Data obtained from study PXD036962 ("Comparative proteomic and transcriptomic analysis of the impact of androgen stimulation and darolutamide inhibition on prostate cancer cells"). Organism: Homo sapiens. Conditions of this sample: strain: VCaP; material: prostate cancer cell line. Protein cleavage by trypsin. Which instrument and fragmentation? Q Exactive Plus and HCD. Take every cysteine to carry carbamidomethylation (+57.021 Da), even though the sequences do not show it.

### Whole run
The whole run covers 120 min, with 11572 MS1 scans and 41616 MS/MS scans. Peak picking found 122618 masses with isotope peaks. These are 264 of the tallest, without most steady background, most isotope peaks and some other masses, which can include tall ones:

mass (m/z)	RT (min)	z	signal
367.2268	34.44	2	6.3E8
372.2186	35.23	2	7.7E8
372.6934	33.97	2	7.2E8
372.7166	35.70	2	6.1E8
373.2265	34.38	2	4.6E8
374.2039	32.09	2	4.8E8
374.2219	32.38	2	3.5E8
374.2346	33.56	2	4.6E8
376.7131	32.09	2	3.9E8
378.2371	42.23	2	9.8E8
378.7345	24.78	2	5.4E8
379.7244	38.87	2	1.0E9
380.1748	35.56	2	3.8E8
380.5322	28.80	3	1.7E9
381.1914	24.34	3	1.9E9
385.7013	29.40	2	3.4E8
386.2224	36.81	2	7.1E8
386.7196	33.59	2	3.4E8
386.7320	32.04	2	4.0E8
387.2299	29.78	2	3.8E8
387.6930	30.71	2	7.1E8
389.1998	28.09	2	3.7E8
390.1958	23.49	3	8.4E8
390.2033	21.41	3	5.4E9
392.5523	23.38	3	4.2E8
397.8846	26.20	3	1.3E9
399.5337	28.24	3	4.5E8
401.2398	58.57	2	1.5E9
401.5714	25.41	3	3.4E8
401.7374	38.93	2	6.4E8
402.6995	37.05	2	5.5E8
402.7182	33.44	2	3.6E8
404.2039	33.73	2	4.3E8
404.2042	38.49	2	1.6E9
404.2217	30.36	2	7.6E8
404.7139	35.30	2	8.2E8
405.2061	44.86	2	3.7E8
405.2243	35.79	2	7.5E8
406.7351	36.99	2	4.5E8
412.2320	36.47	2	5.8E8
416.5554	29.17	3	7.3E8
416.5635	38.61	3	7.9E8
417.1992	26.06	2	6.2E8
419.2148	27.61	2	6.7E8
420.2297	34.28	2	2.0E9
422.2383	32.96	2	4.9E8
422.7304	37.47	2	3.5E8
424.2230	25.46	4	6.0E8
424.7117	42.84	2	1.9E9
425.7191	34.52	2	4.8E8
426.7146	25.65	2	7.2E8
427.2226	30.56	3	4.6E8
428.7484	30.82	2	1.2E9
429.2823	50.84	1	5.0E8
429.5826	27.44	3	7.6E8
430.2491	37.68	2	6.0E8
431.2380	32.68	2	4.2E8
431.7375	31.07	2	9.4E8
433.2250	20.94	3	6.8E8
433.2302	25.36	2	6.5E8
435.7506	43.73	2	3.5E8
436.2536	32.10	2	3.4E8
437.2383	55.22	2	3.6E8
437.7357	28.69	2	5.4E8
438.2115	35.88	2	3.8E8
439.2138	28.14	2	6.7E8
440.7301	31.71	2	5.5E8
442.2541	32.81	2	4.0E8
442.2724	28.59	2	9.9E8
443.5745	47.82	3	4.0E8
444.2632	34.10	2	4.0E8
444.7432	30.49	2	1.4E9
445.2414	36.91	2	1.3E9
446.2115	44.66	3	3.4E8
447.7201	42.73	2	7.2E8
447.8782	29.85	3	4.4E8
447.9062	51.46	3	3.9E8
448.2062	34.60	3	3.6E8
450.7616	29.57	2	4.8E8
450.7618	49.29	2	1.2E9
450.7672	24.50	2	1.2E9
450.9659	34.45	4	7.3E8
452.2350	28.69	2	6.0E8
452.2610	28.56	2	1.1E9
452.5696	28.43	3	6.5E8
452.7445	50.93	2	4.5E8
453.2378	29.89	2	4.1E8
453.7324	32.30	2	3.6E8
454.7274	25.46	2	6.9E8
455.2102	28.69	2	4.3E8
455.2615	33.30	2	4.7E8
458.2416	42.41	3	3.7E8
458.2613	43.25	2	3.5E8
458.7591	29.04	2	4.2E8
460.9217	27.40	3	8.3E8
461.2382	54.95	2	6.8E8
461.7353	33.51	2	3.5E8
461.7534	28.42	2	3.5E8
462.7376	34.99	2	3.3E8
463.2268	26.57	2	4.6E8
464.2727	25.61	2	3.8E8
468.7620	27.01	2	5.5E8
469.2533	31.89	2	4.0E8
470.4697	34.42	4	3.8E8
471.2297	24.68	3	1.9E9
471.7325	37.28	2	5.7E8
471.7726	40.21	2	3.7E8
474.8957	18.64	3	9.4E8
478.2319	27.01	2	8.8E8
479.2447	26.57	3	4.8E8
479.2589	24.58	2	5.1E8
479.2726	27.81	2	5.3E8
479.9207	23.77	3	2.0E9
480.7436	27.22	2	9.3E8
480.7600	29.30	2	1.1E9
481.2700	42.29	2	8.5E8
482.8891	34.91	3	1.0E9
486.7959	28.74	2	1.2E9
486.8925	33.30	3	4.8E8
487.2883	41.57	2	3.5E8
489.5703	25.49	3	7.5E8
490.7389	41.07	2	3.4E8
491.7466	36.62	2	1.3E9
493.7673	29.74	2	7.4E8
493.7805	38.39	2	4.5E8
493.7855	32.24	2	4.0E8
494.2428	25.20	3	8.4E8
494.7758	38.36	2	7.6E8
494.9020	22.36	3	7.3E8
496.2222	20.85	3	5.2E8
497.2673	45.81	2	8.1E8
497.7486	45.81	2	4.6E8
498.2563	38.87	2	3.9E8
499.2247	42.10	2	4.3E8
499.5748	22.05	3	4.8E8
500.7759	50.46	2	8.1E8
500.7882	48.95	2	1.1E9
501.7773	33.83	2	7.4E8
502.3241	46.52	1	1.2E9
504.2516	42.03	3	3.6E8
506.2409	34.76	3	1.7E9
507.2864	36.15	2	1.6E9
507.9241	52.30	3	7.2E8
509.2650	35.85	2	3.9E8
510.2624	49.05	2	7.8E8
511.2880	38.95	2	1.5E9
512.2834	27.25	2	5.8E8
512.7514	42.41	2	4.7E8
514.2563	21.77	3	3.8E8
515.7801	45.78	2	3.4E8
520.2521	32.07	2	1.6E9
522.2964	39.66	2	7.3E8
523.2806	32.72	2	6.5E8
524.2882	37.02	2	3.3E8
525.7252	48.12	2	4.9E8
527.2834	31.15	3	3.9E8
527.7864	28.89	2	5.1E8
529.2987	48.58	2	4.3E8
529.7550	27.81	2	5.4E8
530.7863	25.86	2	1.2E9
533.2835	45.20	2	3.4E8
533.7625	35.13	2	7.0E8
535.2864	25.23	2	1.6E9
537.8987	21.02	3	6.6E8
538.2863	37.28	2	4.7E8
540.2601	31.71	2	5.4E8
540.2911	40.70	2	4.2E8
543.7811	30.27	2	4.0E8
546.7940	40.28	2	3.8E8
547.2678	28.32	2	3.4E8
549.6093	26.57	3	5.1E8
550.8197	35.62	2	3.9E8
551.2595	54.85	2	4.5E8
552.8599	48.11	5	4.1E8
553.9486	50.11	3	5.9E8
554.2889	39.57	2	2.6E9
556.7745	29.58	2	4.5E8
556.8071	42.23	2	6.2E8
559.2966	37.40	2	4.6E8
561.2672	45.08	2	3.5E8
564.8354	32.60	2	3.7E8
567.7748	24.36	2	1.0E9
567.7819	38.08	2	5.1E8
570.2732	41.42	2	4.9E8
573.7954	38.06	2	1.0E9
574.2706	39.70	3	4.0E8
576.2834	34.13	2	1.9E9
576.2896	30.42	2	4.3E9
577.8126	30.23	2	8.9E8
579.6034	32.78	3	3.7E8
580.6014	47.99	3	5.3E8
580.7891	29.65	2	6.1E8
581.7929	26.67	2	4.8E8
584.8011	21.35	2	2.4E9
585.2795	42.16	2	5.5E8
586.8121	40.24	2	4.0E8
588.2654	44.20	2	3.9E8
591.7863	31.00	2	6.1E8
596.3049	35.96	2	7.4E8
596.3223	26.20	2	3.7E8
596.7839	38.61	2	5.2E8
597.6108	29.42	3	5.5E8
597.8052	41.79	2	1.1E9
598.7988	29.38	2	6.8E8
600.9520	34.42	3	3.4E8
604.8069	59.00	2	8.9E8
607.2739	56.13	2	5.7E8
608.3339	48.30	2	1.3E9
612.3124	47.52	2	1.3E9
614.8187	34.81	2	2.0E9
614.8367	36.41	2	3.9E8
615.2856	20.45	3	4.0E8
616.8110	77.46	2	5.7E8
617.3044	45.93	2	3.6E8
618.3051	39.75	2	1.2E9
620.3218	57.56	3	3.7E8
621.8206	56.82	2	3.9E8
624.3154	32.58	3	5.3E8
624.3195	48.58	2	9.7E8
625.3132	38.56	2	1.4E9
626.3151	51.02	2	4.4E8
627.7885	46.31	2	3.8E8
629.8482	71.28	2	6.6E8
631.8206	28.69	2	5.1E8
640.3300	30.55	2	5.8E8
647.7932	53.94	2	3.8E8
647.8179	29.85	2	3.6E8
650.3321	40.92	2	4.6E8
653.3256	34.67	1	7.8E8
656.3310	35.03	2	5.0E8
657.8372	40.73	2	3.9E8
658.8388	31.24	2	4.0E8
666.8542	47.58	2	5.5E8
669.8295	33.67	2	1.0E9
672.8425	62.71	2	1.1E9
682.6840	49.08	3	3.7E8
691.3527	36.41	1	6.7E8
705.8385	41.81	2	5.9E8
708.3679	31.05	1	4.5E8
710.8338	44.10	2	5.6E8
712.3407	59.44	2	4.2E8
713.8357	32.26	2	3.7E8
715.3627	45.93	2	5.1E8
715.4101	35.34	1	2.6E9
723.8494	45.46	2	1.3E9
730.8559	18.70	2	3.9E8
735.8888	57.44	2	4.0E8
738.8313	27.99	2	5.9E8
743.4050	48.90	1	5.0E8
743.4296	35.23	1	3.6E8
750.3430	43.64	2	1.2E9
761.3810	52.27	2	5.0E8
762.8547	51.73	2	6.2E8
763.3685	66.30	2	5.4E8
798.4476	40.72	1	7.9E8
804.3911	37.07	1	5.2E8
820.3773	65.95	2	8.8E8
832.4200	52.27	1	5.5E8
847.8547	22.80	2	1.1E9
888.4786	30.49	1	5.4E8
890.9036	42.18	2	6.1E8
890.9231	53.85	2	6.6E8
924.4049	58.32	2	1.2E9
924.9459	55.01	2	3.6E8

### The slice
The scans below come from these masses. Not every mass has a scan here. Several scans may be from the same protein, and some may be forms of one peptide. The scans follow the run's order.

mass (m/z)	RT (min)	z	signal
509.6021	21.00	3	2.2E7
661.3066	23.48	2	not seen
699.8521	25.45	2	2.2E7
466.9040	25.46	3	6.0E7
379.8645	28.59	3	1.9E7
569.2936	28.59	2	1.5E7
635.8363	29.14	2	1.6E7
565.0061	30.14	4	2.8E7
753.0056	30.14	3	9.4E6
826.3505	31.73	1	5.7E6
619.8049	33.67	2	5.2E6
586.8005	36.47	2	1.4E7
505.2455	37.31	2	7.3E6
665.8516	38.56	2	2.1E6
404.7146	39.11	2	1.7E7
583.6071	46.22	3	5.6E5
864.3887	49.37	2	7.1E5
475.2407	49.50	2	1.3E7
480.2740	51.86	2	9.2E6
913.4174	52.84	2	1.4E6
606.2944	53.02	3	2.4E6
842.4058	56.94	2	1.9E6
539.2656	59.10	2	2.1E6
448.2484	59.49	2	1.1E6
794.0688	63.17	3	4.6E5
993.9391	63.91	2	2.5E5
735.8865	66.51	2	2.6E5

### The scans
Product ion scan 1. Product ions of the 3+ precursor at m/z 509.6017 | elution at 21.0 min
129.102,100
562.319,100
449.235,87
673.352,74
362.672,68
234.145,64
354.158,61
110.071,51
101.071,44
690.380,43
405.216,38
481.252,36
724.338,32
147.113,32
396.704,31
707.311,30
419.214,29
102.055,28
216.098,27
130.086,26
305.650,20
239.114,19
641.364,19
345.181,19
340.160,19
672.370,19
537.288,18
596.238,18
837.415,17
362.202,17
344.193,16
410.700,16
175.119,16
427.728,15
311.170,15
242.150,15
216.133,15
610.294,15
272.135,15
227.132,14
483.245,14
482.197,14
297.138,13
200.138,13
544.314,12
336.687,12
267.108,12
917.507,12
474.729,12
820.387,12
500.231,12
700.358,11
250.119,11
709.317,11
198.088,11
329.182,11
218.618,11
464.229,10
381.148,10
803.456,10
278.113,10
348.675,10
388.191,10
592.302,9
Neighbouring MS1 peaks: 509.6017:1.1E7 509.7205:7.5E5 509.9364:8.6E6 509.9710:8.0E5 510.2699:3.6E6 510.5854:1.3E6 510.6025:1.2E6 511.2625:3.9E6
First choice: KNTHENIQLSQSK
Match confidence: 99%
Explained peaks:
| m/z | ion |
|---|---|
| 147.113 | y1 |
| 234.145 | y2 |
| 362.202 | y3 |
| 449.235 | y4 |
| 562.319 | y5 |
| 690.380 | y6 |
| 803.456 | y7 |
| 917.507 | y8 |
| 592.302 | y10^2 |
| 344.193 | b3 |
| 481.252 | b4 |
| 610.294 | b5 |
| 305.650 | b5^2 |
| 724.338 | b6 |
| 362.672 | b6^2 |
| 837.415 | b7 |
| 419.214 | b7^2 |
| 483.245 | b8^2 |
| 129.102 | y1-H2O |
| 130.086 | y1-NH3 |
| 216.133 | y2-H2O |
| 544.314 | y5-H2O |
| 672.370 | y6-H2O |
| 673.352 | y6-NH3 |
| 336.687 | y6-H2O^2 |
| 464.229 | b4-NH3 |
| 297.138 | b5-NH3^2 |
| 707.311 | b6-NH3 |
| 354.158 | b6-NH3^2 |
| 820.387 | b7-NH3 |
| 410.700 | b7-NH3^2 |
| 474.729 | b8-NH3^2 |
| 198.088 | NT-H2O internal |
| 216.098 | NT internal |
| 239.114 | TH internal |
| 242.150 | IQ internal |
| 267.108 | HE internal |
| 311.170 | QLS-H2O internal |
| 329.182 | QLS internal |
| 482.197 | NTHE internal |
| 101.071 | imm(Q) |
| 102.055 | imm(E) |
| 110.071 | imm(H) |

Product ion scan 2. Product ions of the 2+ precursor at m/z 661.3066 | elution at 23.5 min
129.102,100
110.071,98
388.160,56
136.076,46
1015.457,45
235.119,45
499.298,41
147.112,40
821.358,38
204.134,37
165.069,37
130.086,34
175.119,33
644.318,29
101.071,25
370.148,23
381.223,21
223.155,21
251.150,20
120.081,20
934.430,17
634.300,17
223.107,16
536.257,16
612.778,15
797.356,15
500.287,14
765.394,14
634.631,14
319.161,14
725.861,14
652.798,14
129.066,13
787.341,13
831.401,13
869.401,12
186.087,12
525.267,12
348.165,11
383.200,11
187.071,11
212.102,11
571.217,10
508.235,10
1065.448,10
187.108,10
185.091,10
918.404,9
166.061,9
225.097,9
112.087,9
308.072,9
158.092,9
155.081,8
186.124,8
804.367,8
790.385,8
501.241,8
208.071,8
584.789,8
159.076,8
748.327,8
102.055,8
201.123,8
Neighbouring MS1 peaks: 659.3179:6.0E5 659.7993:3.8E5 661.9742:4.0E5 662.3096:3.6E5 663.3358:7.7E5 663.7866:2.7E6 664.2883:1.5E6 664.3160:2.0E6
First choice: SYHITQSGEN[Deamidated]GK
Match confidence: 99%
Explained peaks:
| m/z | ion |
|---|---|
| 147.112 | y1 |
| 204.134 | y2 |
| 319.161 | y3 |
| 821.358 | y8 |
| 934.430 | y9 |
| 536.257 | y10^2 |
| 388.160 | b3 |
| 501.241 | b4 |
| 129.102 | y1-H2O |
| 130.086 | y1-NH3 |
| 186.124 | y2-H2O |
| 187.108 | y2-NH3 |
| 370.148 | b3-H2O |
| 223.107 | a2 |
| 652.798 | precursor-NH3^2 |
| 101.071 | imm(Q) |
| 102.055 | imm(E) |
| 110.071 | imm(H) |
| 136.076 | imm(Y) |

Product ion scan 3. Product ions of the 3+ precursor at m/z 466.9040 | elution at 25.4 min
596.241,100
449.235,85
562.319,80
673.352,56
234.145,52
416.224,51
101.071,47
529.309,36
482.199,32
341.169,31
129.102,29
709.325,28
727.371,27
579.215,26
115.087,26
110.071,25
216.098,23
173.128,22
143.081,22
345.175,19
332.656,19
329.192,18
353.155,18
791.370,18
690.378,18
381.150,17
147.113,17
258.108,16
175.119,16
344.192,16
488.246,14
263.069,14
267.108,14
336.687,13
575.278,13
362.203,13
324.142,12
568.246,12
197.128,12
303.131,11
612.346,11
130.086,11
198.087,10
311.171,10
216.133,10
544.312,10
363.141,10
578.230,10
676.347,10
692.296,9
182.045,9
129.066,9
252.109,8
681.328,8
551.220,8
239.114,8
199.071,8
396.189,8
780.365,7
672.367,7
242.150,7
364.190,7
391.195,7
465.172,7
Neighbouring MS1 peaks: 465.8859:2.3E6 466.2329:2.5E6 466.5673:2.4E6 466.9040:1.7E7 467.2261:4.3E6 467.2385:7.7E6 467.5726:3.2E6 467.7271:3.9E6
Against scan 1, this peptide measures about 128.09 Da lighter. Recurring here: that scan's y1, y2, y3, y4, y5 and y6. Moved by the same mass: that scan's b3 to 216.098 (b2 here), b4 to 353.155 (b3 here), b5 to 482.199 (b4 here), b6 to 596.241 (b5 here), b7 to 709.325 (b6 here).
First choice: NTHENIQLSQSK
Match confidence: 99%
Explained peaks:
| m/z | ion |
|---|---|
| 147.113 | y1 |
| 234.145 | y2 |
| 362.203 | y3 |
| 449.235 | y4 |
| 562.319 | y5 |
| 690.378 | y6 |
| 216.098 | b2 |
| 353.155 | b3 |
| 482.199 | b4 |
| 596.241 | b5 |
| 709.325 | b6 |
| 129.102 | y1-H2O |
| 130.086 | y1-NH3 |
| 216.133 | y2-H2O |
| 344.192 | y3-H2O |
| 345.175 | y3-NH3 |
| 544.312 | y5-H2O |
| 672.367 | y6-H2O |
| 673.352 | y6-NH3 |
| 336.687 | y6-H2O^2 |
| 198.087 | b2-H2O |
| 199.071 | b2-NH3 |
| 465.172 | b4-NH3 |
| 578.230 | b5-H2O |
| 579.215 | b5-NH3 |
| 692.296 | b6-NH3 |
| 568.246 | a5 |
| 681.328 | a6 |
| 239.114 | TH internal |
| 242.150 | IQ internal |
| 267.108 | HE internal |
| 303.131 | SQS internal |
| 363.141 | HEN-H2O internal |
| 381.150 | HEN internal |
| 101.071 | imm(Q) |
| 110.071 | imm(H) |

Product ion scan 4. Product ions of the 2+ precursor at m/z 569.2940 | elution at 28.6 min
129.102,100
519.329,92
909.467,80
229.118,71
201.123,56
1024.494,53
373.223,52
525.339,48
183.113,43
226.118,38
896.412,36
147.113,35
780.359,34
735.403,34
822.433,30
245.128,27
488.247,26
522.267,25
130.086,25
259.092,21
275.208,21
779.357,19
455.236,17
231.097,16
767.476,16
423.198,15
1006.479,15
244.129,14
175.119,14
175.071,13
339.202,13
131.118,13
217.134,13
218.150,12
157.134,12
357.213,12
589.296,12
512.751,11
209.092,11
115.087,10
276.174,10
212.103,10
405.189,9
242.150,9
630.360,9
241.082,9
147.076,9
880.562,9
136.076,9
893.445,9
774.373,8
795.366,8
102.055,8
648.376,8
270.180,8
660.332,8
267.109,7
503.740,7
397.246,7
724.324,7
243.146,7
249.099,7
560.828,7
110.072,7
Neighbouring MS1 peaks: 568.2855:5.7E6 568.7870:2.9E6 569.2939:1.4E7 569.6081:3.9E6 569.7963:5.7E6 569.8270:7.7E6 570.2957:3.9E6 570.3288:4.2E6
First choice: LDSSSEPFKK
Match confidence: 99%
Explained peaks:
| m/z | ion |
|---|---|
| 147.113 | y1 |
| 275.208 | y2 |
| 519.329 | y4 |
| 648.376 | y5 |
| 735.403 | y6 |
| 822.433 | y7 |
| 909.467 | y8 |
| 455.236 | y8^2 |
| 1024.494 | y9 |
| 512.751 | y9^2 |
| 229.118 | b2 |
| 129.102 | y1-H2O |
| 130.086 | y1-NH3 |
| 630.360 | y5-H2O |
| 1006.479 | y9-H2O |
| 503.740 | y9-H2O^2 |
| 201.123 | a2 |
| 147.076 | SS-CO internal |
| 175.071 | SS internal |
| 217.134 | PF-CO internal |
| 245.128 | PF internal |
| 373.223 | PFK internal |
| 102.055 | imm(E) |
Apparently also in the isolation window: EHGVVPQADNATPSER (3+, m/z 569.61): y1 175.119, b2 267.109, b4 423.198, y4 488.247, b5 522.267, y5 589.296, y6 660.332, y7 774.373

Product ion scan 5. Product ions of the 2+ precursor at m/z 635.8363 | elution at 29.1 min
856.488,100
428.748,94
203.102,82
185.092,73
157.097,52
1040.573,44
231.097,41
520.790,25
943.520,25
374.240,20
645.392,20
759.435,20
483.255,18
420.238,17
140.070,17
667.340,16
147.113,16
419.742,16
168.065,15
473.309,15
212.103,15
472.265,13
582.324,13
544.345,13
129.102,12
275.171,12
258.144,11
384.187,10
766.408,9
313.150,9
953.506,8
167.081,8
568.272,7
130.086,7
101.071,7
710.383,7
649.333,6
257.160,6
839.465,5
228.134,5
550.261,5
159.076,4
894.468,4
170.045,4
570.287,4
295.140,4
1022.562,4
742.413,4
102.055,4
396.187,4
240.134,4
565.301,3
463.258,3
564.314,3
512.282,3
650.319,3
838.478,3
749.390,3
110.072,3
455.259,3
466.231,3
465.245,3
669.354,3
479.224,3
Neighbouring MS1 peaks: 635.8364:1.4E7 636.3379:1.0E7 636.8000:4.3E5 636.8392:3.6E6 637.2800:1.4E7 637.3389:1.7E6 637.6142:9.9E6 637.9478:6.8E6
First choice: TEPSPNTAVVQK
Match confidence: 99%
Explained peaks:
| m/z | ion |
|---|---|
| 147.113 | y1 |
| 275.171 | y2 |
| 374.240 | y3 |
| 473.309 | y4 |
| 544.345 | y5 |
| 645.392 | y6 |
| 759.435 | y7 |
| 856.488 | y8 |
| 428.748 | y8^2 |
| 943.520 | y9 |
| 472.265 | y9^2 |
| 1040.573 | y10 |
| 520.790 | y10^2 |
| 231.097 | b2 |
| 129.102 | y1-H2O |
| 130.086 | y1-NH3 |
| 257.160 | y2-H2O |
| 258.144 | y2-NH3 |
| 742.413 | y7-NH3 |
| 838.478 | y8-H2O |
| 839.465 | y8-NH3 |
| 419.742 | y8-H2O^2 |
| 420.238 | y8-NH3^2 |
| 463.258 | y9-H2O^2 |
| 1022.562 | y10-H2O |
| 512.282 | y10-NH3^2 |
| 203.102 | a2 |
| 157.097 | PS-CO internal |
| 167.081 | PS-H2O internal |
| 185.092 | PS internal |
| 212.103 | PN internal |
| 228.134 | VQ internal |
| 295.140 | PNT-H2O internal |
| 313.150 | PNT internal |
| 384.187 | PNTA internal |
| 396.187 | PSPN internal |
| 483.255 | PNTAV internal |
| 568.272 | PSPNTA internal |
| 582.324 | PNTAVV internal |
| 101.071 | imm(Q) |
| 102.055 | imm(E) |

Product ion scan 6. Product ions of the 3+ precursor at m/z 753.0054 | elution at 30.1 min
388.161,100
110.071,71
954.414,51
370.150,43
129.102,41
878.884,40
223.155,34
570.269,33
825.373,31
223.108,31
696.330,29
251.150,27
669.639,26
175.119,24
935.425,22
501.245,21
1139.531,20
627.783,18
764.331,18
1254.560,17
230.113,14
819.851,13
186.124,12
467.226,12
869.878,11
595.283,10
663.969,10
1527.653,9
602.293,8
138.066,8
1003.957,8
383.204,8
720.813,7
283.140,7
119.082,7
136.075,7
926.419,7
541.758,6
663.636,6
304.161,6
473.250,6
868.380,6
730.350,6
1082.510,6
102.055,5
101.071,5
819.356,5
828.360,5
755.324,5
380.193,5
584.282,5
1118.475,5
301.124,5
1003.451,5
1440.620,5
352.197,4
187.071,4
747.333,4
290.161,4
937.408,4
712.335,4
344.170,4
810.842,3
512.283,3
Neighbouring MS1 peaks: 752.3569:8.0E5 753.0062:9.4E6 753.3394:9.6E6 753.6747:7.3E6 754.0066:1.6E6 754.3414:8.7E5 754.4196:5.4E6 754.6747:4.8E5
Compared with scan 2, this peptide measures about 935.40 Da heavier. Recurring here: scan 2's b3 and b4. Shifted by that mass, divided by the ion's charge: scan 2's y1 to 1082.510 (y8 here), y2 to 1139.531 (y9 here), y3 to 1254.560 (y10 here), y10^2 to 1003.957 (y17^2 here).
First choice: SYHITQSGEN[Deamidated]GKEETQYER
Match confidence: 99%
Explained peaks:
| m/z | ion |
|---|---|
| 175.119 | y1 |
| 304.161 | y2 |
| 467.226 | y3 |
| 595.283 | y4 |
| 696.330 | y5 |
| 825.373 | y6 |
| 954.414 | y7 |
| 1082.510 | y8 |
| 541.758 | y8^2 |
| 1139.531 | y9 |
| 570.269 | y9^2 |
| 1254.560 | y10 |
| 627.783 | y10^2 |
| 1440.620 | y12 |
| 720.813 | y12^2 |
| 1527.653 | y13 |
| 764.331 | y13^2 |
| 828.360 | y14^2 |
| 878.884 | y15^2 |
| 935.425 | y16^2 |
| 1003.957 | y17^2 |
| 669.639 | y17^3 |
| 388.161 | b3 |
| 501.245 | b4 |
| 602.293 | b5 |
| 730.350 | b6 |
| 1003.451 | b9 |
| 1118.475 | b10 |
| 755.324 | y13-H2O^2 |
| 819.356 | y14-H2O^2 |
| 819.851 | y14-NH3^2 |
| 869.878 | y15-H2O^2 |
| 926.419 | y16-H2O^2 |
| 370.150 | b3-H2O |
| 584.282 | b5-H2O |
| 712.335 | b6-H2O |
| 223.108 | a2 |
| 473.250 | a4 |
| 747.333 | precursor-NH3^3 |
| 186.124 | GK internal |
| 187.071 | GE internal |
| 223.155 | HI-CO internal |
| 230.113 | TQ internal |
| 251.150 | HI internal |
| 352.197 | HIT internal |
| 101.071 | imm(Q) |
| 102.055 | imm(E) |
| 110.071 | imm(H) |
| 136.075 | imm(Y) |

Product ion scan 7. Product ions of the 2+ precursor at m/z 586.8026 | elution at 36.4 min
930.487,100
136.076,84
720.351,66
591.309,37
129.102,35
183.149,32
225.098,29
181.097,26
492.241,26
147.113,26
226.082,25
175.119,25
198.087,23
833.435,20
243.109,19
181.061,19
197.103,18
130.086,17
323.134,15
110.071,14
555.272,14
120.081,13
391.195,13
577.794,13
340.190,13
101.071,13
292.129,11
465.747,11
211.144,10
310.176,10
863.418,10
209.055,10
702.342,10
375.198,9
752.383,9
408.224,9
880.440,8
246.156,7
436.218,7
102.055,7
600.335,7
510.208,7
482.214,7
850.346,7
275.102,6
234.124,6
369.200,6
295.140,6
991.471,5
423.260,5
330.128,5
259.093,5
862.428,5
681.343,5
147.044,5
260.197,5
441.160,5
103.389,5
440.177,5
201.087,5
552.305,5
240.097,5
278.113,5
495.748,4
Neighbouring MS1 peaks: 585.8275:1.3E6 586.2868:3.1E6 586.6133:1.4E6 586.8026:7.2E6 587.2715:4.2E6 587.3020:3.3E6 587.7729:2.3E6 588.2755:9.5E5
First choice: QNPIEVTSER
Match confidence: 90%
Explained peaks:
| m/z | ion |
|---|---|
| 175.119 | y1 |
| 391.195 | y3 |
| 492.241 | y4 |
| 591.309 | y5 |
| 720.351 | y6 |
| 833.435 | y7 |
| 930.487 | y8 |
| 465.747 | y8^2 |
| 243.109 | b2 |
| 702.342 | y6-H2O |
| 225.098 | b2-H2O |
| 226.082 | b2-NH3 |
| 323.134 | b3-NH3 |
| 436.218 | b4-NH3 |
| 101.071 | a1 |
| 577.794 | precursor-H2O^2 |
| 183.149 | PI-CO internal |
| 211.144 | PI internal |
| 102.055 | imm(E) |

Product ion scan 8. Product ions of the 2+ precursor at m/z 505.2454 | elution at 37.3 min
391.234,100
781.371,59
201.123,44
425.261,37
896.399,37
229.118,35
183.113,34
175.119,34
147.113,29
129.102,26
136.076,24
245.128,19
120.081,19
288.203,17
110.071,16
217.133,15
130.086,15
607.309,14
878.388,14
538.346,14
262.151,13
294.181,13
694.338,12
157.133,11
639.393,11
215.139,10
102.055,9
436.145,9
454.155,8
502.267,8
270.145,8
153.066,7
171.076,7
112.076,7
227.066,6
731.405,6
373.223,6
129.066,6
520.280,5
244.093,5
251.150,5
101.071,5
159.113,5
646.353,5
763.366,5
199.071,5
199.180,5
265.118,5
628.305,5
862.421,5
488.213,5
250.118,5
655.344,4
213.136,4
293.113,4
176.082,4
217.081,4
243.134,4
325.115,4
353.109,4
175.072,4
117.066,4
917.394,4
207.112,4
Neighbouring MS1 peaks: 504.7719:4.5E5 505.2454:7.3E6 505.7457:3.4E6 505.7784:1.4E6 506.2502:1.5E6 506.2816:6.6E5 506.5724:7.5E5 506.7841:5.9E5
Relative to scan 4, this peptide measures about 128.10 Da lighter. The peaks in common include that scan's b2 and y1. Moved by the same mass: that scan's y4 to 391.234 (y3 here), y5 to 520.280 (y4 here), y6 to 607.309 (y5 here), y7 to 694.338 (y6 here), y8 to 781.371 (y7 here).
First choice: LDSSSEPFK
Match confidence: 99%
Explained peaks:
| m/z | ion |
|---|---|
| 147.113 | y1 |
| 294.181 | y2 |
| 391.234 | y3 |
| 520.280 | y4 |
| 607.309 | y5 |
| 694.338 | y6 |
| 781.371 | y7 |
| 896.399 | y8 |
| 229.118 | b2 |
| 129.102 | y1-H2O |
| 130.086 | y1-NH3 |
| 373.223 | y3-H2O |
| 502.267 | y4-H2O |
| 763.366 | y7-H2O |
| 878.388 | y8-H2O |
| 201.123 | a2 |
| 175.072 | SS internal |
| 199.071 | SE-H2O internal |
| 217.081 | SE internal |
| 217.133 | PF-CO internal |
| 245.128 | PF internal |
| 102.055 | imm(E) |
| 120.081 | imm(F) |

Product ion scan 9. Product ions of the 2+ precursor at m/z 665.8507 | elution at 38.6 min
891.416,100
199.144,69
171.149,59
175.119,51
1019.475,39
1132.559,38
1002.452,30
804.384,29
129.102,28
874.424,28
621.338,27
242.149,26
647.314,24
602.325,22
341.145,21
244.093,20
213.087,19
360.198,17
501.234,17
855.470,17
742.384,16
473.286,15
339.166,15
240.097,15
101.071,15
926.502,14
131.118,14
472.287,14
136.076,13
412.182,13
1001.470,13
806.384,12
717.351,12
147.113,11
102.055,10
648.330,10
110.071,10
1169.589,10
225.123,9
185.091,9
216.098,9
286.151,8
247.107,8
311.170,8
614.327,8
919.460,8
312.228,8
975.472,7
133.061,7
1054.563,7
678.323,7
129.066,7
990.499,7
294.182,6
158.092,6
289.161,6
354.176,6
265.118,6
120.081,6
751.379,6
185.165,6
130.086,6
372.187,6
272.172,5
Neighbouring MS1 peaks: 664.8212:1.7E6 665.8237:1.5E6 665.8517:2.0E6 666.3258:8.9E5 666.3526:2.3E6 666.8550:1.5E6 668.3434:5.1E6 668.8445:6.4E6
First choice: VVIQSSDEIANR
Match confidence: 99%
Explained peaks:
| m/z | ion |
|---|---|
| 175.119 | y1 |
| 289.161 | y2 |
| 360.198 | y3 |
| 473.286 | y4 |
| 602.325 | y5 |
| 717.351 | y6 |
| 804.384 | y7 |
| 891.416 | y8 |
| 1019.475 | y9 |
| 1132.559 | y10 |
| 199.144 | b2 |
| 312.228 | b3 |
| 158.092 | y1-NH3 |
| 1001.470 | y9-H2O |
| 1002.452 | y9-NH3 |
| 501.234 | y9-H2O^2 |
| 171.149 | a2 |
| 216.098 | QS internal |
| 242.149 | IQ internal |
| 101.071 | imm(Q) |
| 102.055 | imm(E) |
Apparently also in the isolation window: PDQALQQM[Oxidation]LDR (2+, m/z 665.82): b2 213.087, b3 341.145, b4 412.182, y5 678.323, y6 806.384, y7 919.460, y8 990.499

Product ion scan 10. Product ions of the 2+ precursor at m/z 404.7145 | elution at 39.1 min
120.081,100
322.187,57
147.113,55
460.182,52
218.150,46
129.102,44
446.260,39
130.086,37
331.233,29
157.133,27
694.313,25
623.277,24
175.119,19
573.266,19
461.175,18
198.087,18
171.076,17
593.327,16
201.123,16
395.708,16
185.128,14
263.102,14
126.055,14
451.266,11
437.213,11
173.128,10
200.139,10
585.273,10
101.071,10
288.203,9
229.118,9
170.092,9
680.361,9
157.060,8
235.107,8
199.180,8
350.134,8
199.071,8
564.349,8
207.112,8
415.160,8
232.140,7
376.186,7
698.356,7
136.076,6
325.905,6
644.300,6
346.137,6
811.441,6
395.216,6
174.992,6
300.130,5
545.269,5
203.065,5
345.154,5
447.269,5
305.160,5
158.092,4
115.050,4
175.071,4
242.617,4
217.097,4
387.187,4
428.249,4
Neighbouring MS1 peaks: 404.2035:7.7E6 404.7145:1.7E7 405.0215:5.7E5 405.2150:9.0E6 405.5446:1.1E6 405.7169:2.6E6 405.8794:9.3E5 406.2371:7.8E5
First choice: QSFDLAK
Match confidence: 99%
Explained peaks:
| m/z | ion |
|---|---|
| 147.113 | y1 |
| 218.150 | y2 |
| 331.233 | y3 |
| 446.260 | y4 |
| 593.327 | y5 |
| 680.361 | y6 |
| 129.102 | y1-H2O |
| 130.086 | y1-NH3 |
| 200.139 | y2-H2O |
| 201.123 | y2-NH3 |
| 428.249 | y4-H2O |
| 198.087 | b2-H2O |
| 199.071 | b2-NH3 |
| 345.154 | b3-H2O |
| 346.137 | b3-NH3 |
| 460.182 | b4-H2O |
| 573.266 | b5-H2O |
| 644.300 | b6-H2O |
| 101.071 | a1 |
| 395.708 | precursor-H2O^2 |
| 157.133 | LA-CO internal |
| 185.128 | LA internal |
| 207.112 | SF-CO internal |
| 217.097 | SF-H2O internal |
| 229.118 | DL internal |
| 235.107 | SF internal |
| 263.102 | FD internal |
| 350.134 | SFD internal |
| 376.186 | FDL internal |
| 120.081 | imm(F) |

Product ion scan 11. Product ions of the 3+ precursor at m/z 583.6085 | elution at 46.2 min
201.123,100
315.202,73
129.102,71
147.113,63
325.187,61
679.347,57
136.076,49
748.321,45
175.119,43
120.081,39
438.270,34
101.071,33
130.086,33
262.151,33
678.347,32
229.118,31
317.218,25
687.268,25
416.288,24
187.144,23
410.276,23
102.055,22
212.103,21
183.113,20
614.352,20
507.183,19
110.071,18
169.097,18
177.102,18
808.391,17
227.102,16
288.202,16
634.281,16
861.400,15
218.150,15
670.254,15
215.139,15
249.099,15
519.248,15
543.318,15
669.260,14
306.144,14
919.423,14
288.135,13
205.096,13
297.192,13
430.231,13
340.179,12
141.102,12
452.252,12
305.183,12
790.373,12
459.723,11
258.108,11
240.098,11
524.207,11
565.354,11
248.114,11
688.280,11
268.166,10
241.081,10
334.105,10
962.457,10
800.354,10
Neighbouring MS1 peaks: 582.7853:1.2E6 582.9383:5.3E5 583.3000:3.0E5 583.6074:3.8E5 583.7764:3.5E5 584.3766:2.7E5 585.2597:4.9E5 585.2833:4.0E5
First choice: QHEEYIADM[Oxidation]ALDPAK picked at isotope +2
Match confidence: 99%
Explained peaks:
| m/z | ion |
|---|---|
| 147.113 | y1 |
| 218.150 | y2 |
| 315.202 | y3 |
| 430.231 | y4 |
| 543.318 | y5 |
| 614.352 | y6 |
| 524.207 | b4 |
| 687.268 | b5 |
| 800.354 | b6 |
| 129.102 | y1-H2O |
| 130.086 | y1-NH3 |
| 201.123 | y2-NH3 |
| 297.192 | y3-H2O |
| 248.114 | b2-H2O |
| 249.099 | b2-NH3 |
| 507.183 | b4-NH3 |
| 669.260 | b5-H2O |
| 670.254 | b5-NH3 |
| 101.071 | a1 |
| 334.105 | ADM[Oxidation] internal |
| 102.055 | imm(E) |
| 110.071 | imm(H) |
| 136.076 | imm(Y) |

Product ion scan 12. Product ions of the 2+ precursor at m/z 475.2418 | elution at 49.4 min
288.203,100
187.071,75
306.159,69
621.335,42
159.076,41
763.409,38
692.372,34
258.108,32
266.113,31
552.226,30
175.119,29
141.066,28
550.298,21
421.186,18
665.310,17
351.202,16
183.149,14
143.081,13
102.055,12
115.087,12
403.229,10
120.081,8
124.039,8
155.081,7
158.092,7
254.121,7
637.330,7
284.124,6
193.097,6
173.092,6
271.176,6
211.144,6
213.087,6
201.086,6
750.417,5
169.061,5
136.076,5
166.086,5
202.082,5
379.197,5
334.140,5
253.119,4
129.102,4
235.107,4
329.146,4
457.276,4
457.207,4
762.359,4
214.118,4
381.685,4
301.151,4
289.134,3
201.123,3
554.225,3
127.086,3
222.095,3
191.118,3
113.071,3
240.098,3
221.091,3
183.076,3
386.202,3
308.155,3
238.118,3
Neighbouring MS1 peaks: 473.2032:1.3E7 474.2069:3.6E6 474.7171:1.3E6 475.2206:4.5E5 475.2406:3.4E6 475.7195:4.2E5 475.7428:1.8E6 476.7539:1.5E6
First choice: GEAAAFDLR
Match confidence: 99%
Explained peaks:
| m/z | ion |
|---|---|
| 175.119 | y1 |
| 288.203 | y2 |
| 403.229 | y3 |
| 550.298 | y4 |
| 621.335 | y5 |
| 692.372 | y6 |
| 763.409 | y7 |
| 187.071 | b2 |
| 258.108 | b3 |
| 329.146 | b4 |
| 158.092 | y1-NH3 |
| 271.176 | y2-NH3 |
| 386.202 | y3-NH3 |
| 169.061 | b2-H2O |
| 240.098 | b3-H2O |
| 159.076 | a2 |
| 301.151 | a4 |
| 115.087 | AA-CO internal |
| 143.081 | AA internal |
| 173.092 | EA-CO internal |
| 183.076 | EA-H2O internal |
| 201.086 | EA internal |
| 214.118 | AAA internal |
| 334.140 | AFD internal |
| 102.055 | imm(E) |
| 120.081 | imm(F) |

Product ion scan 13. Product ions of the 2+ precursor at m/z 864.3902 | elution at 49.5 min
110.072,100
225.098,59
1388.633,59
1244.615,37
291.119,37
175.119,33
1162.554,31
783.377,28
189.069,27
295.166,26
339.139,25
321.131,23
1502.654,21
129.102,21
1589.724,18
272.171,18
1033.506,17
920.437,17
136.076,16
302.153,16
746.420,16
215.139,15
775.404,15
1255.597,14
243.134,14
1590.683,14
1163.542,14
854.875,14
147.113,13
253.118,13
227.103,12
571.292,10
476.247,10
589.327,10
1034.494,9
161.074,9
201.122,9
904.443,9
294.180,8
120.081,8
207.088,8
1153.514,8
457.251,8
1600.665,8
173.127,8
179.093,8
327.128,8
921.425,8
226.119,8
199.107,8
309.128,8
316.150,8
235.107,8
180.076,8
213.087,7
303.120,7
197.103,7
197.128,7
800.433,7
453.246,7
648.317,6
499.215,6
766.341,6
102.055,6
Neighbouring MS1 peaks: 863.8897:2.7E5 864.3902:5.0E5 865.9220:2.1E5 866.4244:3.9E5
First choice: HSNPEEEEWLTAER picked at isotope +1
Match confidence: 99%
Explained peaks:
| m/z | ion |
|---|---|
| 175.119 | y1 |
| 476.247 | y4 |
| 589.327 | y5 |
| 775.404 | y6 |
| 904.443 | y7 |
| 1033.506 | y8 |
| 1162.554 | y9 |
| 1388.633 | y11 |
| 1502.654 | y12 |
| 1589.724 | y13 |
| 225.098 | b2 |
| 339.139 | b3 |
| 207.088 | b2-H2O |
| 321.131 | b3-H2O |
| 197.103 | a2 |
| 854.875 | precursor-H2O^2 |
| 197.128 | LT-H2O internal |
| 199.107 | PE-CO internal |
| 215.139 | LT internal |
| 227.103 | PE internal |
| 102.055 | imm(E) |
| 110.072 | imm(H) |

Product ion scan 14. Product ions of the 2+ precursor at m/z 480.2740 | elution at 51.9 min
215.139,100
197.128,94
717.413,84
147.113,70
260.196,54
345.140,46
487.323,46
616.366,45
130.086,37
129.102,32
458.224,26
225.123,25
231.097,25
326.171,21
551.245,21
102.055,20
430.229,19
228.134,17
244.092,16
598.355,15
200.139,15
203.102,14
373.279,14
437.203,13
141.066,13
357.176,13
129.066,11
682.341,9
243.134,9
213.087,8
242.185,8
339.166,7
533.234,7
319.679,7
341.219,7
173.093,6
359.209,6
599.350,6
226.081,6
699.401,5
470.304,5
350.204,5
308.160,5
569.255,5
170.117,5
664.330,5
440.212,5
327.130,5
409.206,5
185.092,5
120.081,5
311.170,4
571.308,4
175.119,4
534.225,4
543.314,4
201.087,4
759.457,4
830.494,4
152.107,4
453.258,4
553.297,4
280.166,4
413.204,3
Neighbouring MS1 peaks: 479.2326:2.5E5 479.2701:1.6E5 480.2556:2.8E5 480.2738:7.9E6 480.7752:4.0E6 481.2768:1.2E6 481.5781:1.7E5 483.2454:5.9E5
First choice: ELTENILK
Match confidence: 99%
Explained peaks:
| m/z | ion |
|---|---|
| 147.113 | y1 |
| 260.196 | y2 |
| 373.279 | y3 |
| 487.323 | y4 |
| 616.366 | y5 |
| 717.413 | y6 |
| 359.209 | y6^2 |
| 830.494 | y7 |
| 243.134 | b2 |
| 129.102 | y1-H2O |
| 130.086 | y1-NH3 |
| 242.185 | y2-H2O |
| 598.355 | y5-H2O |
| 699.401 | y6-H2O |
| 350.204 | y6-H2O^2 |
| 225.123 | b2-H2O |
| 326.171 | b3-H2O |
| 569.255 | b5-H2O |
| 682.341 | b6-H2O |
| 102.055 | a1 |
| 215.139 | a2 |
| 200.139 | NI-CO internal |
| 203.102 | TE-CO internal |
| 213.087 | TE-H2O internal |
| 226.081 | EN-H2O internal |
| 228.134 | NI internal |
| 231.097 | TE internal |
| 244.092 | EN internal |
| 327.130 | TEN-H2O internal |
| 339.166 | ENI-H2O internal |
| 341.219 | NIL internal |
| 345.140 | TEN internal |
| 357.176 | ENI internal |
| 458.224 | LTEN internal |

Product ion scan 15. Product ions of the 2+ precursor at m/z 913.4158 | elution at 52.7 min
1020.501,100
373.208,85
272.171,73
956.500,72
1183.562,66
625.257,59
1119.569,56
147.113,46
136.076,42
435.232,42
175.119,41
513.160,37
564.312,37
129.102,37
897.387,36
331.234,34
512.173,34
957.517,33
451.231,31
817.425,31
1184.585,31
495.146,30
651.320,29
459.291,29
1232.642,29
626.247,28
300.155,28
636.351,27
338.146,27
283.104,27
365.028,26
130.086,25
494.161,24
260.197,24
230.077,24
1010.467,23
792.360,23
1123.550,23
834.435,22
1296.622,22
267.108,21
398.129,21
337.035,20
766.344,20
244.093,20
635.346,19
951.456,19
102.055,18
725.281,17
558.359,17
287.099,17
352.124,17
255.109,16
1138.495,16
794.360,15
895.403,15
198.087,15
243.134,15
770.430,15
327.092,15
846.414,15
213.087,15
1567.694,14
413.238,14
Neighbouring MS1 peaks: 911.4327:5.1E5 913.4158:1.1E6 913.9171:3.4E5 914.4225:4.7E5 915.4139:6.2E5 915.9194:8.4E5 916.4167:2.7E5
First choice: EGGGN[Deamidated]NLYGEEM[Oxidation]VQALK
Match confidence: 85%
Could also be: EGGGNN[Deamidated]LYGEEM[Oxidation]VQALK - 10%
Positional isomers that this scan does not fully resolve.
Explained peaks (top candidate):
| m/z | ion |
|---|---|
| 147.113 | y1 |
| 260.197 | y2 |
| 331.234 | y3 |
| 459.291 | y4 |
| 558.359 | y5 |
| 834.435 | y7 |
| 1020.501 | y9 |
| 1183.562 | y10 |
| 244.093 | b3 |
| 129.102 | y1-H2O |
| 130.086 | y1-NH3 |
| 956.500 | y9-CH4SO |
| 1119.569 | y10-CH4SO |
| 1232.642 | y11-CH4SO |
| 283.104 | b4-H2O |
| 398.129 | b5-H2O |
| 512.173 | b6-H2O |
| 513.160 | b6-NH3 |
| 625.257 | b7-H2O |
| 626.247 | b7-NH3 |
| 102.055 | a1 |
| 230.077 | GGN[Deamidated] internal |
| 287.099 | GN[Deamidated]N internal |
| 136.076 | imm(Y) |

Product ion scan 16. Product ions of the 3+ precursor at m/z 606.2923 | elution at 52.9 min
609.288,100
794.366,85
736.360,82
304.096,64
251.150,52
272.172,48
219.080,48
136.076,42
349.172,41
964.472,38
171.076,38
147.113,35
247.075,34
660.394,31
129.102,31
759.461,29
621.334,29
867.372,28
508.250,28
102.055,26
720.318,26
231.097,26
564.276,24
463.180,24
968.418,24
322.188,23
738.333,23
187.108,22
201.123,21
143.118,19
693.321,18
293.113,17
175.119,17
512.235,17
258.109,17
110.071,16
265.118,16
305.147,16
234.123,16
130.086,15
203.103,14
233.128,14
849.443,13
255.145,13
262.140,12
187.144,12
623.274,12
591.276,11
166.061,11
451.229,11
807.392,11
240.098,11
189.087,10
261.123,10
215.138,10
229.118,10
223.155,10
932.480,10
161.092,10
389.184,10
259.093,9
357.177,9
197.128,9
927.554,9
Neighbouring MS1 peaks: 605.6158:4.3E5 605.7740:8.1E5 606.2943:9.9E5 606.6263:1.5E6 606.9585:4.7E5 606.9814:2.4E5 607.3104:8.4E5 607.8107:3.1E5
First choice: LHAEGIDLTEEPYSDK
Match confidence: 99%
Explained peaks:
| m/z | ion |
|---|---|
| 147.113 | y1 |
| 262.140 | y2 |
| 349.172 | y3 |
| 512.235 | y4 |
| 609.288 | y5 |
| 305.147 | y5^2 |
| 738.333 | y6 |
| 867.372 | y7 |
| 968.418 | y8 |
| 251.150 | b2 |
| 322.188 | b3 |
| 451.229 | b4 |
| 508.250 | b5 |
| 621.334 | b6 |
| 736.360 | b7 |
| 849.443 | b8 |
| 129.102 | y1-H2O |
| 130.086 | y1-NH3 |
| 591.276 | y5-H2O |
| 720.318 | y6-H2O |
| 932.480 | b9-H2O |
| 223.155 | a2 |
| 187.144 | LT-CO internal |
| 197.128 | LT-H2O internal |
| 201.123 | ID-CO internal |
| 203.103 | TE-CO internal |
| 215.138 | LT internal |
| 229.118 | ID internal |
| 231.097 | TE internal |
| 233.128 | PY-CO internal |
| 240.098 | AEG-H2O internal |
| 258.109 | AEG internal |
| 259.093 | EE internal |
| 261.123 | PY internal |
| 463.180 | PYSD internal |
| 102.055 | imm(E) |
| 110.071 | imm(H) |
| 136.076 | imm(Y) |
Apparently also in the isolation window: DMGITEYEPR (2+, m/z 605.77): y1 175.119, b2 247.075, y2 272.172, b3 304.096, y4 564.276, y5 693.321, y6 794.366, y8 964.472

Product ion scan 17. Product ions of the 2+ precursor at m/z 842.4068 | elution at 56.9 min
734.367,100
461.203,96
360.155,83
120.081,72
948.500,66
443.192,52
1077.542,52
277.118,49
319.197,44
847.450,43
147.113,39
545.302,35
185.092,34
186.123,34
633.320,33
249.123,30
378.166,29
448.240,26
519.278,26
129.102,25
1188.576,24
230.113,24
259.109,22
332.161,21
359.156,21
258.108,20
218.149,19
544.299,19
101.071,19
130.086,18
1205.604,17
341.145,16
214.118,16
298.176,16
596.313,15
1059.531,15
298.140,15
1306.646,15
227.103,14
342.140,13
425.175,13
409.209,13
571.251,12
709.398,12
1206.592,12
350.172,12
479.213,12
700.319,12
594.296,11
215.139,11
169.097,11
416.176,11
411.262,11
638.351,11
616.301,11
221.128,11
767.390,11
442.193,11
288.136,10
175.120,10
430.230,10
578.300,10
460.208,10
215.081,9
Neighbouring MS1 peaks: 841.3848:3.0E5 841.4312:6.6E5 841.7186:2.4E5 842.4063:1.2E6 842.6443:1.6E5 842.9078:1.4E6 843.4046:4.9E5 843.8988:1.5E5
First choice: [Formyl]-TFTTQETITNAETAK
Match confidence: 90%
Explained peaks:
| m/z | ion |
|---|---|
| 147.113 | y1 |
| 218.149 | y2 |
| 319.197 | y3 |
| 448.240 | y4 |
| 519.278 | y5 |
| 633.320 | y6 |
| 734.367 | y7 |
| 847.450 | y8 |
| 948.500 | y9 |
| 1077.542 | y10 |
| 1205.604 | y11 |
| 1306.646 | y12 |
| 277.118 | b2 |
| 378.166 | b3 |
| 479.213 | b4 |
| 129.102 | y1-H2O |
| 130.086 | y1-NH3 |
| 430.230 | y4-H2O |
| 1059.531 | y10-H2O |
| 1188.576 | y11-NH3 |
| 594.296 | y11-H2O^2 |
| 259.109 | b2-H2O |
| 360.155 | b3-H2O |
| 461.203 | b4-H2O |
| 249.123 | a2 |
| 350.172 | a3 |
| 215.139 | TI internal |
| 230.113 | TQ internal |
| 258.108 | QE internal |
| 341.145 | TQE-H2O internal |
| 359.156 | TQE internal |
| 416.176 | TNAE internal |
| 101.071 | imm(Q) |
| 120.081 | imm(F) |

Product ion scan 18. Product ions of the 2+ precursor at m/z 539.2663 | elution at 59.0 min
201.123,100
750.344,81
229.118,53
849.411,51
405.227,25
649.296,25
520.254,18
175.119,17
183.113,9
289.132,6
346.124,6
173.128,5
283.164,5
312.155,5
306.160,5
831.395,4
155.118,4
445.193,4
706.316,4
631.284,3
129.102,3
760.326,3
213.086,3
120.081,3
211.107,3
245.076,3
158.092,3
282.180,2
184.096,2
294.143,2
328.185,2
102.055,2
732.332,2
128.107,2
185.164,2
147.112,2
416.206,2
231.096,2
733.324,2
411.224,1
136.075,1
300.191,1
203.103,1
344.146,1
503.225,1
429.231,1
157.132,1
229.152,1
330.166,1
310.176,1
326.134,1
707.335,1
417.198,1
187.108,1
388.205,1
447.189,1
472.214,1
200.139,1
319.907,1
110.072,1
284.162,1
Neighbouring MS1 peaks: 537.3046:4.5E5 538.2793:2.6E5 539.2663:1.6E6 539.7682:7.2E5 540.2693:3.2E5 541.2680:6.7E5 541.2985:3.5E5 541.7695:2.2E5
First choice: N[Deamidated]LVTEDVMR
Match confidence: 98%
Explained peaks:
| m/z | ion |
|---|---|
| 175.119 | y1 |
| 306.160 | y2 |
| 405.227 | y3 |
| 520.254 | y4 |
| 649.296 | y5 |
| 750.344 | y6 |
| 849.411 | y7 |
| 229.118 | b2 |
| 328.185 | b3 |
| 429.231 | b4 |
| 158.092 | y1-NH3 |
| 289.132 | y2-NH3 |
| 388.205 | y3-NH3 |
| 503.225 | y4-NH3 |
| 631.284 | y5-H2O |
| 732.332 | y6-H2O |
| 733.324 | y6-NH3 |
| 831.395 | y7-H2O |
| 416.206 | y7-H2O^2 |
| 211.107 | b2-H2O |
| 310.176 | b3-H2O |
| 411.224 | b4-H2O |
| 201.123 | a2 |
| 300.191 | a3 |
| 203.103 | TE-CO internal |
| 213.086 | TE-H2O internal |
| 231.096 | TE internal |
| 245.076 | ED internal |
| 312.155 | VTE-H2O internal |
| 326.134 | EDV-H2O internal |
| 330.166 | VTE internal |
| 344.146 | EDV internal |
| 346.124 | TED internal |
| 445.193 | VTED internal |
| 102.055 | imm(E) |

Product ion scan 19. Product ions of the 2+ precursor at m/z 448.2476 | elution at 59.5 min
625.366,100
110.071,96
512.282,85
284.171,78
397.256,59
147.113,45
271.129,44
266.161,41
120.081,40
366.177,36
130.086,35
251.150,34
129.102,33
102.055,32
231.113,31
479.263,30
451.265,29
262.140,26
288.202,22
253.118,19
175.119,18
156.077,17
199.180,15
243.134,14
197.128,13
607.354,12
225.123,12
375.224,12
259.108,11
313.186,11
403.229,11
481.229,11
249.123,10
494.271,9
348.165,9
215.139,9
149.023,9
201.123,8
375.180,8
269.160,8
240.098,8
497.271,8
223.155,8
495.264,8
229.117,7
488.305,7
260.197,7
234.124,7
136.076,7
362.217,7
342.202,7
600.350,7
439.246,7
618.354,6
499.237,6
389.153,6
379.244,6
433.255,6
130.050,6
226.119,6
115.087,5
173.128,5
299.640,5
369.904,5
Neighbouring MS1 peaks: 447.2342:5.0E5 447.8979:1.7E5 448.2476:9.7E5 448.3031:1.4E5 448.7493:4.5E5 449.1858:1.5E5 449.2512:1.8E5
First choice: [Formyl]-ELLDLHK
Match confidence: 80%
Explained peaks:
| m/z | ion |
|---|---|
| 147.113 | y1 |
| 284.171 | y2 |
| 397.256 | y3 |
| 512.282 | y4 |
| 625.366 | y5 |
| 313.186 | y5^2 |
| 271.129 | b2 |
| 499.237 | b4 |
| 129.102 | y1-H2O |
| 130.086 | y1-NH3 |
| 266.161 | y2-H2O |
| 379.244 | y3-H2O |
| 494.271 | y4-H2O |
| 607.354 | y5-H2O |
| 253.118 | b2-H2O |
| 481.229 | b4-H2O |
| 130.050 | a1 |
| 243.134 | a2 |
| 439.246 | precursor-H2O^2 |
| 201.123 | LD-CO internal |
| 223.155 | LH-CO internal |
| 229.117 | LD internal |
| 251.150 | LH internal |
| 342.202 | LLD internal |
| 366.177 | DLH internal |
| 479.263 | LDLH internal |
| 102.055 | imm(E) |
| 110.071 | imm(H) |

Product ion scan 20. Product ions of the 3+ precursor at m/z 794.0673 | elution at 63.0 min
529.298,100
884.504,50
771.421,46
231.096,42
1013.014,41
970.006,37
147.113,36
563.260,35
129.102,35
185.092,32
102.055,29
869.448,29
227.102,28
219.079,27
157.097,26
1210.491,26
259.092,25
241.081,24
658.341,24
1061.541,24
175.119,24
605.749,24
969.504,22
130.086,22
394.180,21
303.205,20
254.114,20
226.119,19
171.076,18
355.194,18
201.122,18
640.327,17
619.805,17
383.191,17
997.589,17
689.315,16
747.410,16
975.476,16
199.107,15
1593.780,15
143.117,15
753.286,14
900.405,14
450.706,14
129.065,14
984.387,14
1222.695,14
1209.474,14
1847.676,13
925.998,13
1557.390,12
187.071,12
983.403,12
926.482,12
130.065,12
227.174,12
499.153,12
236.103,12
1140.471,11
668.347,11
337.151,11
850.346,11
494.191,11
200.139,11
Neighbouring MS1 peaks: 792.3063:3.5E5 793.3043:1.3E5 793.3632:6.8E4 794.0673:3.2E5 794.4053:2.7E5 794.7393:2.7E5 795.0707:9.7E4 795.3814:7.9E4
First choice: EEPSSIEDRDPQILLEPEGVK
Match confidence: 99%
Explained peaks:
| m/z | ion |
|---|---|
| 147.113 | y1 |
| 303.205 | y3 |
| 529.298 | y5 |
| 658.341 | y6 |
| 771.421 | y7 |
| 884.504 | y8 |
| 997.589 | y9 |
| 1222.695 | y11 |
| 747.410 | y13^2 |
| 869.448 | y15^2 |
| 925.998 | y16^2 |
| 969.504 | y17^2 |
| 1013.014 | y18^2 |
| 1061.541 | y19^2 |
| 259.092 | b2 |
| 129.102 | y1-H2O |
| 130.086 | y1-NH3 |
| 640.327 | y6-H2O |
| 241.081 | b2-H2O |
| 1140.471 | b10-H2O |
| 102.055 | a1 |
| 231.096 | a2 |
| 157.097 | GV internal |
| 185.092 | PS internal |
| 187.071 | EG internal |
| 199.107 | EP-CO internal |
| 201.122 | SI internal |
| 226.119 | PQ internal |
| 227.102 | EP internal |
| 227.174 | IL internal |
| 383.191 | PEGV internal |
| 970.006 | y17^2 13C |

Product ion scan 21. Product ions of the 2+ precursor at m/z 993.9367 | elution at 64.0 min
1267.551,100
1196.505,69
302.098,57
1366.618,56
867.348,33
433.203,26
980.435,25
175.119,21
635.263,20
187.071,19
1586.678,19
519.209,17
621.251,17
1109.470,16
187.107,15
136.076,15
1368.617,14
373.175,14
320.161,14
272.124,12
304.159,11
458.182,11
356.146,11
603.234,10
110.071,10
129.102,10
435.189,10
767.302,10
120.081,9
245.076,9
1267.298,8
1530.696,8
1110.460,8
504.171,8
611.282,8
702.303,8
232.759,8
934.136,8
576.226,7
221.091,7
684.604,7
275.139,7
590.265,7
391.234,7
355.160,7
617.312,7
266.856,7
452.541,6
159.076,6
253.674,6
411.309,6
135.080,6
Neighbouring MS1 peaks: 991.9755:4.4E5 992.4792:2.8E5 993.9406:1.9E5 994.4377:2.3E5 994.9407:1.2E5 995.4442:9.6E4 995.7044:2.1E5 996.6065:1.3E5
First choice: GEDVGYVASEITMSDEER
Match confidence: 99%
Explained peaks:
| m/z | ion |
|---|---|
| 175.119 | y1 |
| 304.159 | y2 |
| 433.203 | y3 |
| 635.263 | y5 |
| 867.348 | y7 |
| 980.435 | y8 |
| 1109.470 | y9 |
| 1196.505 | y10 |
| 1267.551 | y11 |
| 1366.618 | y12 |
| 187.071 | b2 |
| 302.098 | b3 |
| 458.182 | b5 |
| 621.251 | b6 |
| 603.234 | b6-H2O |
| 702.303 | b7-H2O |
| 159.076 | a2 |
| 221.091 | GY internal |
| 245.076 | ED internal |
| 272.124 | DVG internal |
| 320.161 | VGY internal |
| 435.189 | DVGY internal |
| 136.076 | imm(Y) |

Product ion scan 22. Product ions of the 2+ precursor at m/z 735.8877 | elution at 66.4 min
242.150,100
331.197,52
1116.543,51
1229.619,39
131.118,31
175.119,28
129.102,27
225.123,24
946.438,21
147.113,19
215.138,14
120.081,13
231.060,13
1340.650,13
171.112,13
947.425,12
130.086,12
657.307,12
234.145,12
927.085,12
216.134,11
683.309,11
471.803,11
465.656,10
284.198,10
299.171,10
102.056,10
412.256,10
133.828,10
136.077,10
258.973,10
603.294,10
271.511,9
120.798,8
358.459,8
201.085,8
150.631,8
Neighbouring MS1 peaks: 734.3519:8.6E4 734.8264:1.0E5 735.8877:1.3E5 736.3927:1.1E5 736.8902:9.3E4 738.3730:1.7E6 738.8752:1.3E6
First choice: LQLGIEEDLEPSK
Match confidence: 99%
Explained peaks:
| m/z | ion |
|---|---|
| 147.113 | y1 |
| 234.145 | y2 |
| 331.197 | y3 |
| 946.438 | y8 |
| 1116.543 | y10 |
| 1229.619 | y11 |
| 242.150 | b2 |
| 412.256 | b4 |
| 129.102 | y1-H2O |
| 130.086 | y1-NH3 |
| 216.134 | y2-H2O |
| 1340.650 | y12-NH3 |
| 225.123 | b2-NH3 |
| 171.112 | LG internal |
| 284.198 | LGI internal |
| 299.171 | QLG internal |
| 102.056 | imm(E) |

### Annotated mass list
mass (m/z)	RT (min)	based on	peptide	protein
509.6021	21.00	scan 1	KNTHENIQLSQSK	MBOAT2
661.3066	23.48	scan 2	SYHITQSGEN[Deamidated]GK	MBOAT2
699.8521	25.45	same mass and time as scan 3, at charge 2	NTHENIQLSQSK	MBOAT2
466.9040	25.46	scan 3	NTHENIQLSQSK	MBOAT2
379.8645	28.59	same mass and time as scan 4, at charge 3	LDSSSEPFKK	TSC22D1
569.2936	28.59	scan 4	LDSSSEPFKK	TSC22D1
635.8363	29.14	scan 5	TEPSPNTAVVQK	MBOAT2
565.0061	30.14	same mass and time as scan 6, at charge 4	SYHITQSGEN[Deamidated]GKEETQYER	MBOAT2
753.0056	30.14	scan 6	SYHITQSGEN[Deamidated]GKEETQYER	MBOAT2
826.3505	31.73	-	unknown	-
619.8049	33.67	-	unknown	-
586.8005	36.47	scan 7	QNPIEVTSER	TSC22D1
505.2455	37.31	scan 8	LDSSSEPFK	TSC22D1
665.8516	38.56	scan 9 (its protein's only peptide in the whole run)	VVIQSSDEIANR	USP9Y (rests on one peptide)
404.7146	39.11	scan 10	QSFDLAK	PDS5A
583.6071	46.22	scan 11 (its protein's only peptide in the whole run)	QHEEYIADM[Oxidation]ALDPAK picked at isotope +2	WDR55 (rests on one peptide)
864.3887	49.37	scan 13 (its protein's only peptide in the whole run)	HSNPEEEEWLTAER picked at isotope +1	USP9Y (rests on one peptide)
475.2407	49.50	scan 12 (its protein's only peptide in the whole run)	GEAAAFDLR	DHRS13 (rests on one peptide)
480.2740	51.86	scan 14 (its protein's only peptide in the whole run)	ELTENILK	INTS8 (rests on one peptide)
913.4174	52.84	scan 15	EGGGN[Deamidated]NLYGEEM[Oxidation]VQALK (site uncertain)	GSS
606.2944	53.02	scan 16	LHAEGIDLTEEPYSDK	SASH1
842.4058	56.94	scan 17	[Formyl]-TFTTQETITNAETAK	GPI
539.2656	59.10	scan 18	N[Deamidated]LVTEDVMR	GPI
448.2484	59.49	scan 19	[Formyl]-ELLDLHK (uncertain)	PDS5A, if the peptide is right
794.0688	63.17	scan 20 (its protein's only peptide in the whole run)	EEPSSIEDRDPQILLEPEGVK	FRS2 (rests on one peptide)
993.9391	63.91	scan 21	GEDVGYVASEITMSDEER	SASH1
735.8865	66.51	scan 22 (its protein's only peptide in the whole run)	LQLGIEEDLEPSK	a variant or close relative of USP48 (rests on one peptide)

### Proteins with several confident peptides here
- Scans 1, 2, 3, 5 and 6: 5 peptides of Membrane-bound glycerophospholipid O-acyltransferase 2 (MBOAT2, Q6ZWT7). These scans cover residues 206-236 and 472-484 of its 520 residues.
- Scans 4, 7 and 8: 3 peptides of TSC22 domain family protein 1 (TSC22D1, Q15714). These scans cover residues 412-421 and 453-462 of its 1073 residues.
- Scans 9 and 13: 2 peptides of Ubiquitin carboxyl-terminal hydrolase 9Y (USP9Y, O00507). These scans cover residues 373-386 and 778-789 of its 2555 residues.
- Scans 16 and 21: 2 peptides of SAM and SH3 domain-containing protein 1 (SASH1, O94885). These scans cover residues 172-189 and 1101-1116 of its 1247 residues.
- Scans 17 and 18: 2 peptides of Glucose-6-phosphate isomerase (GPI, P06744). These scans cover residues 58-66 and 212-226 of its 558 residues.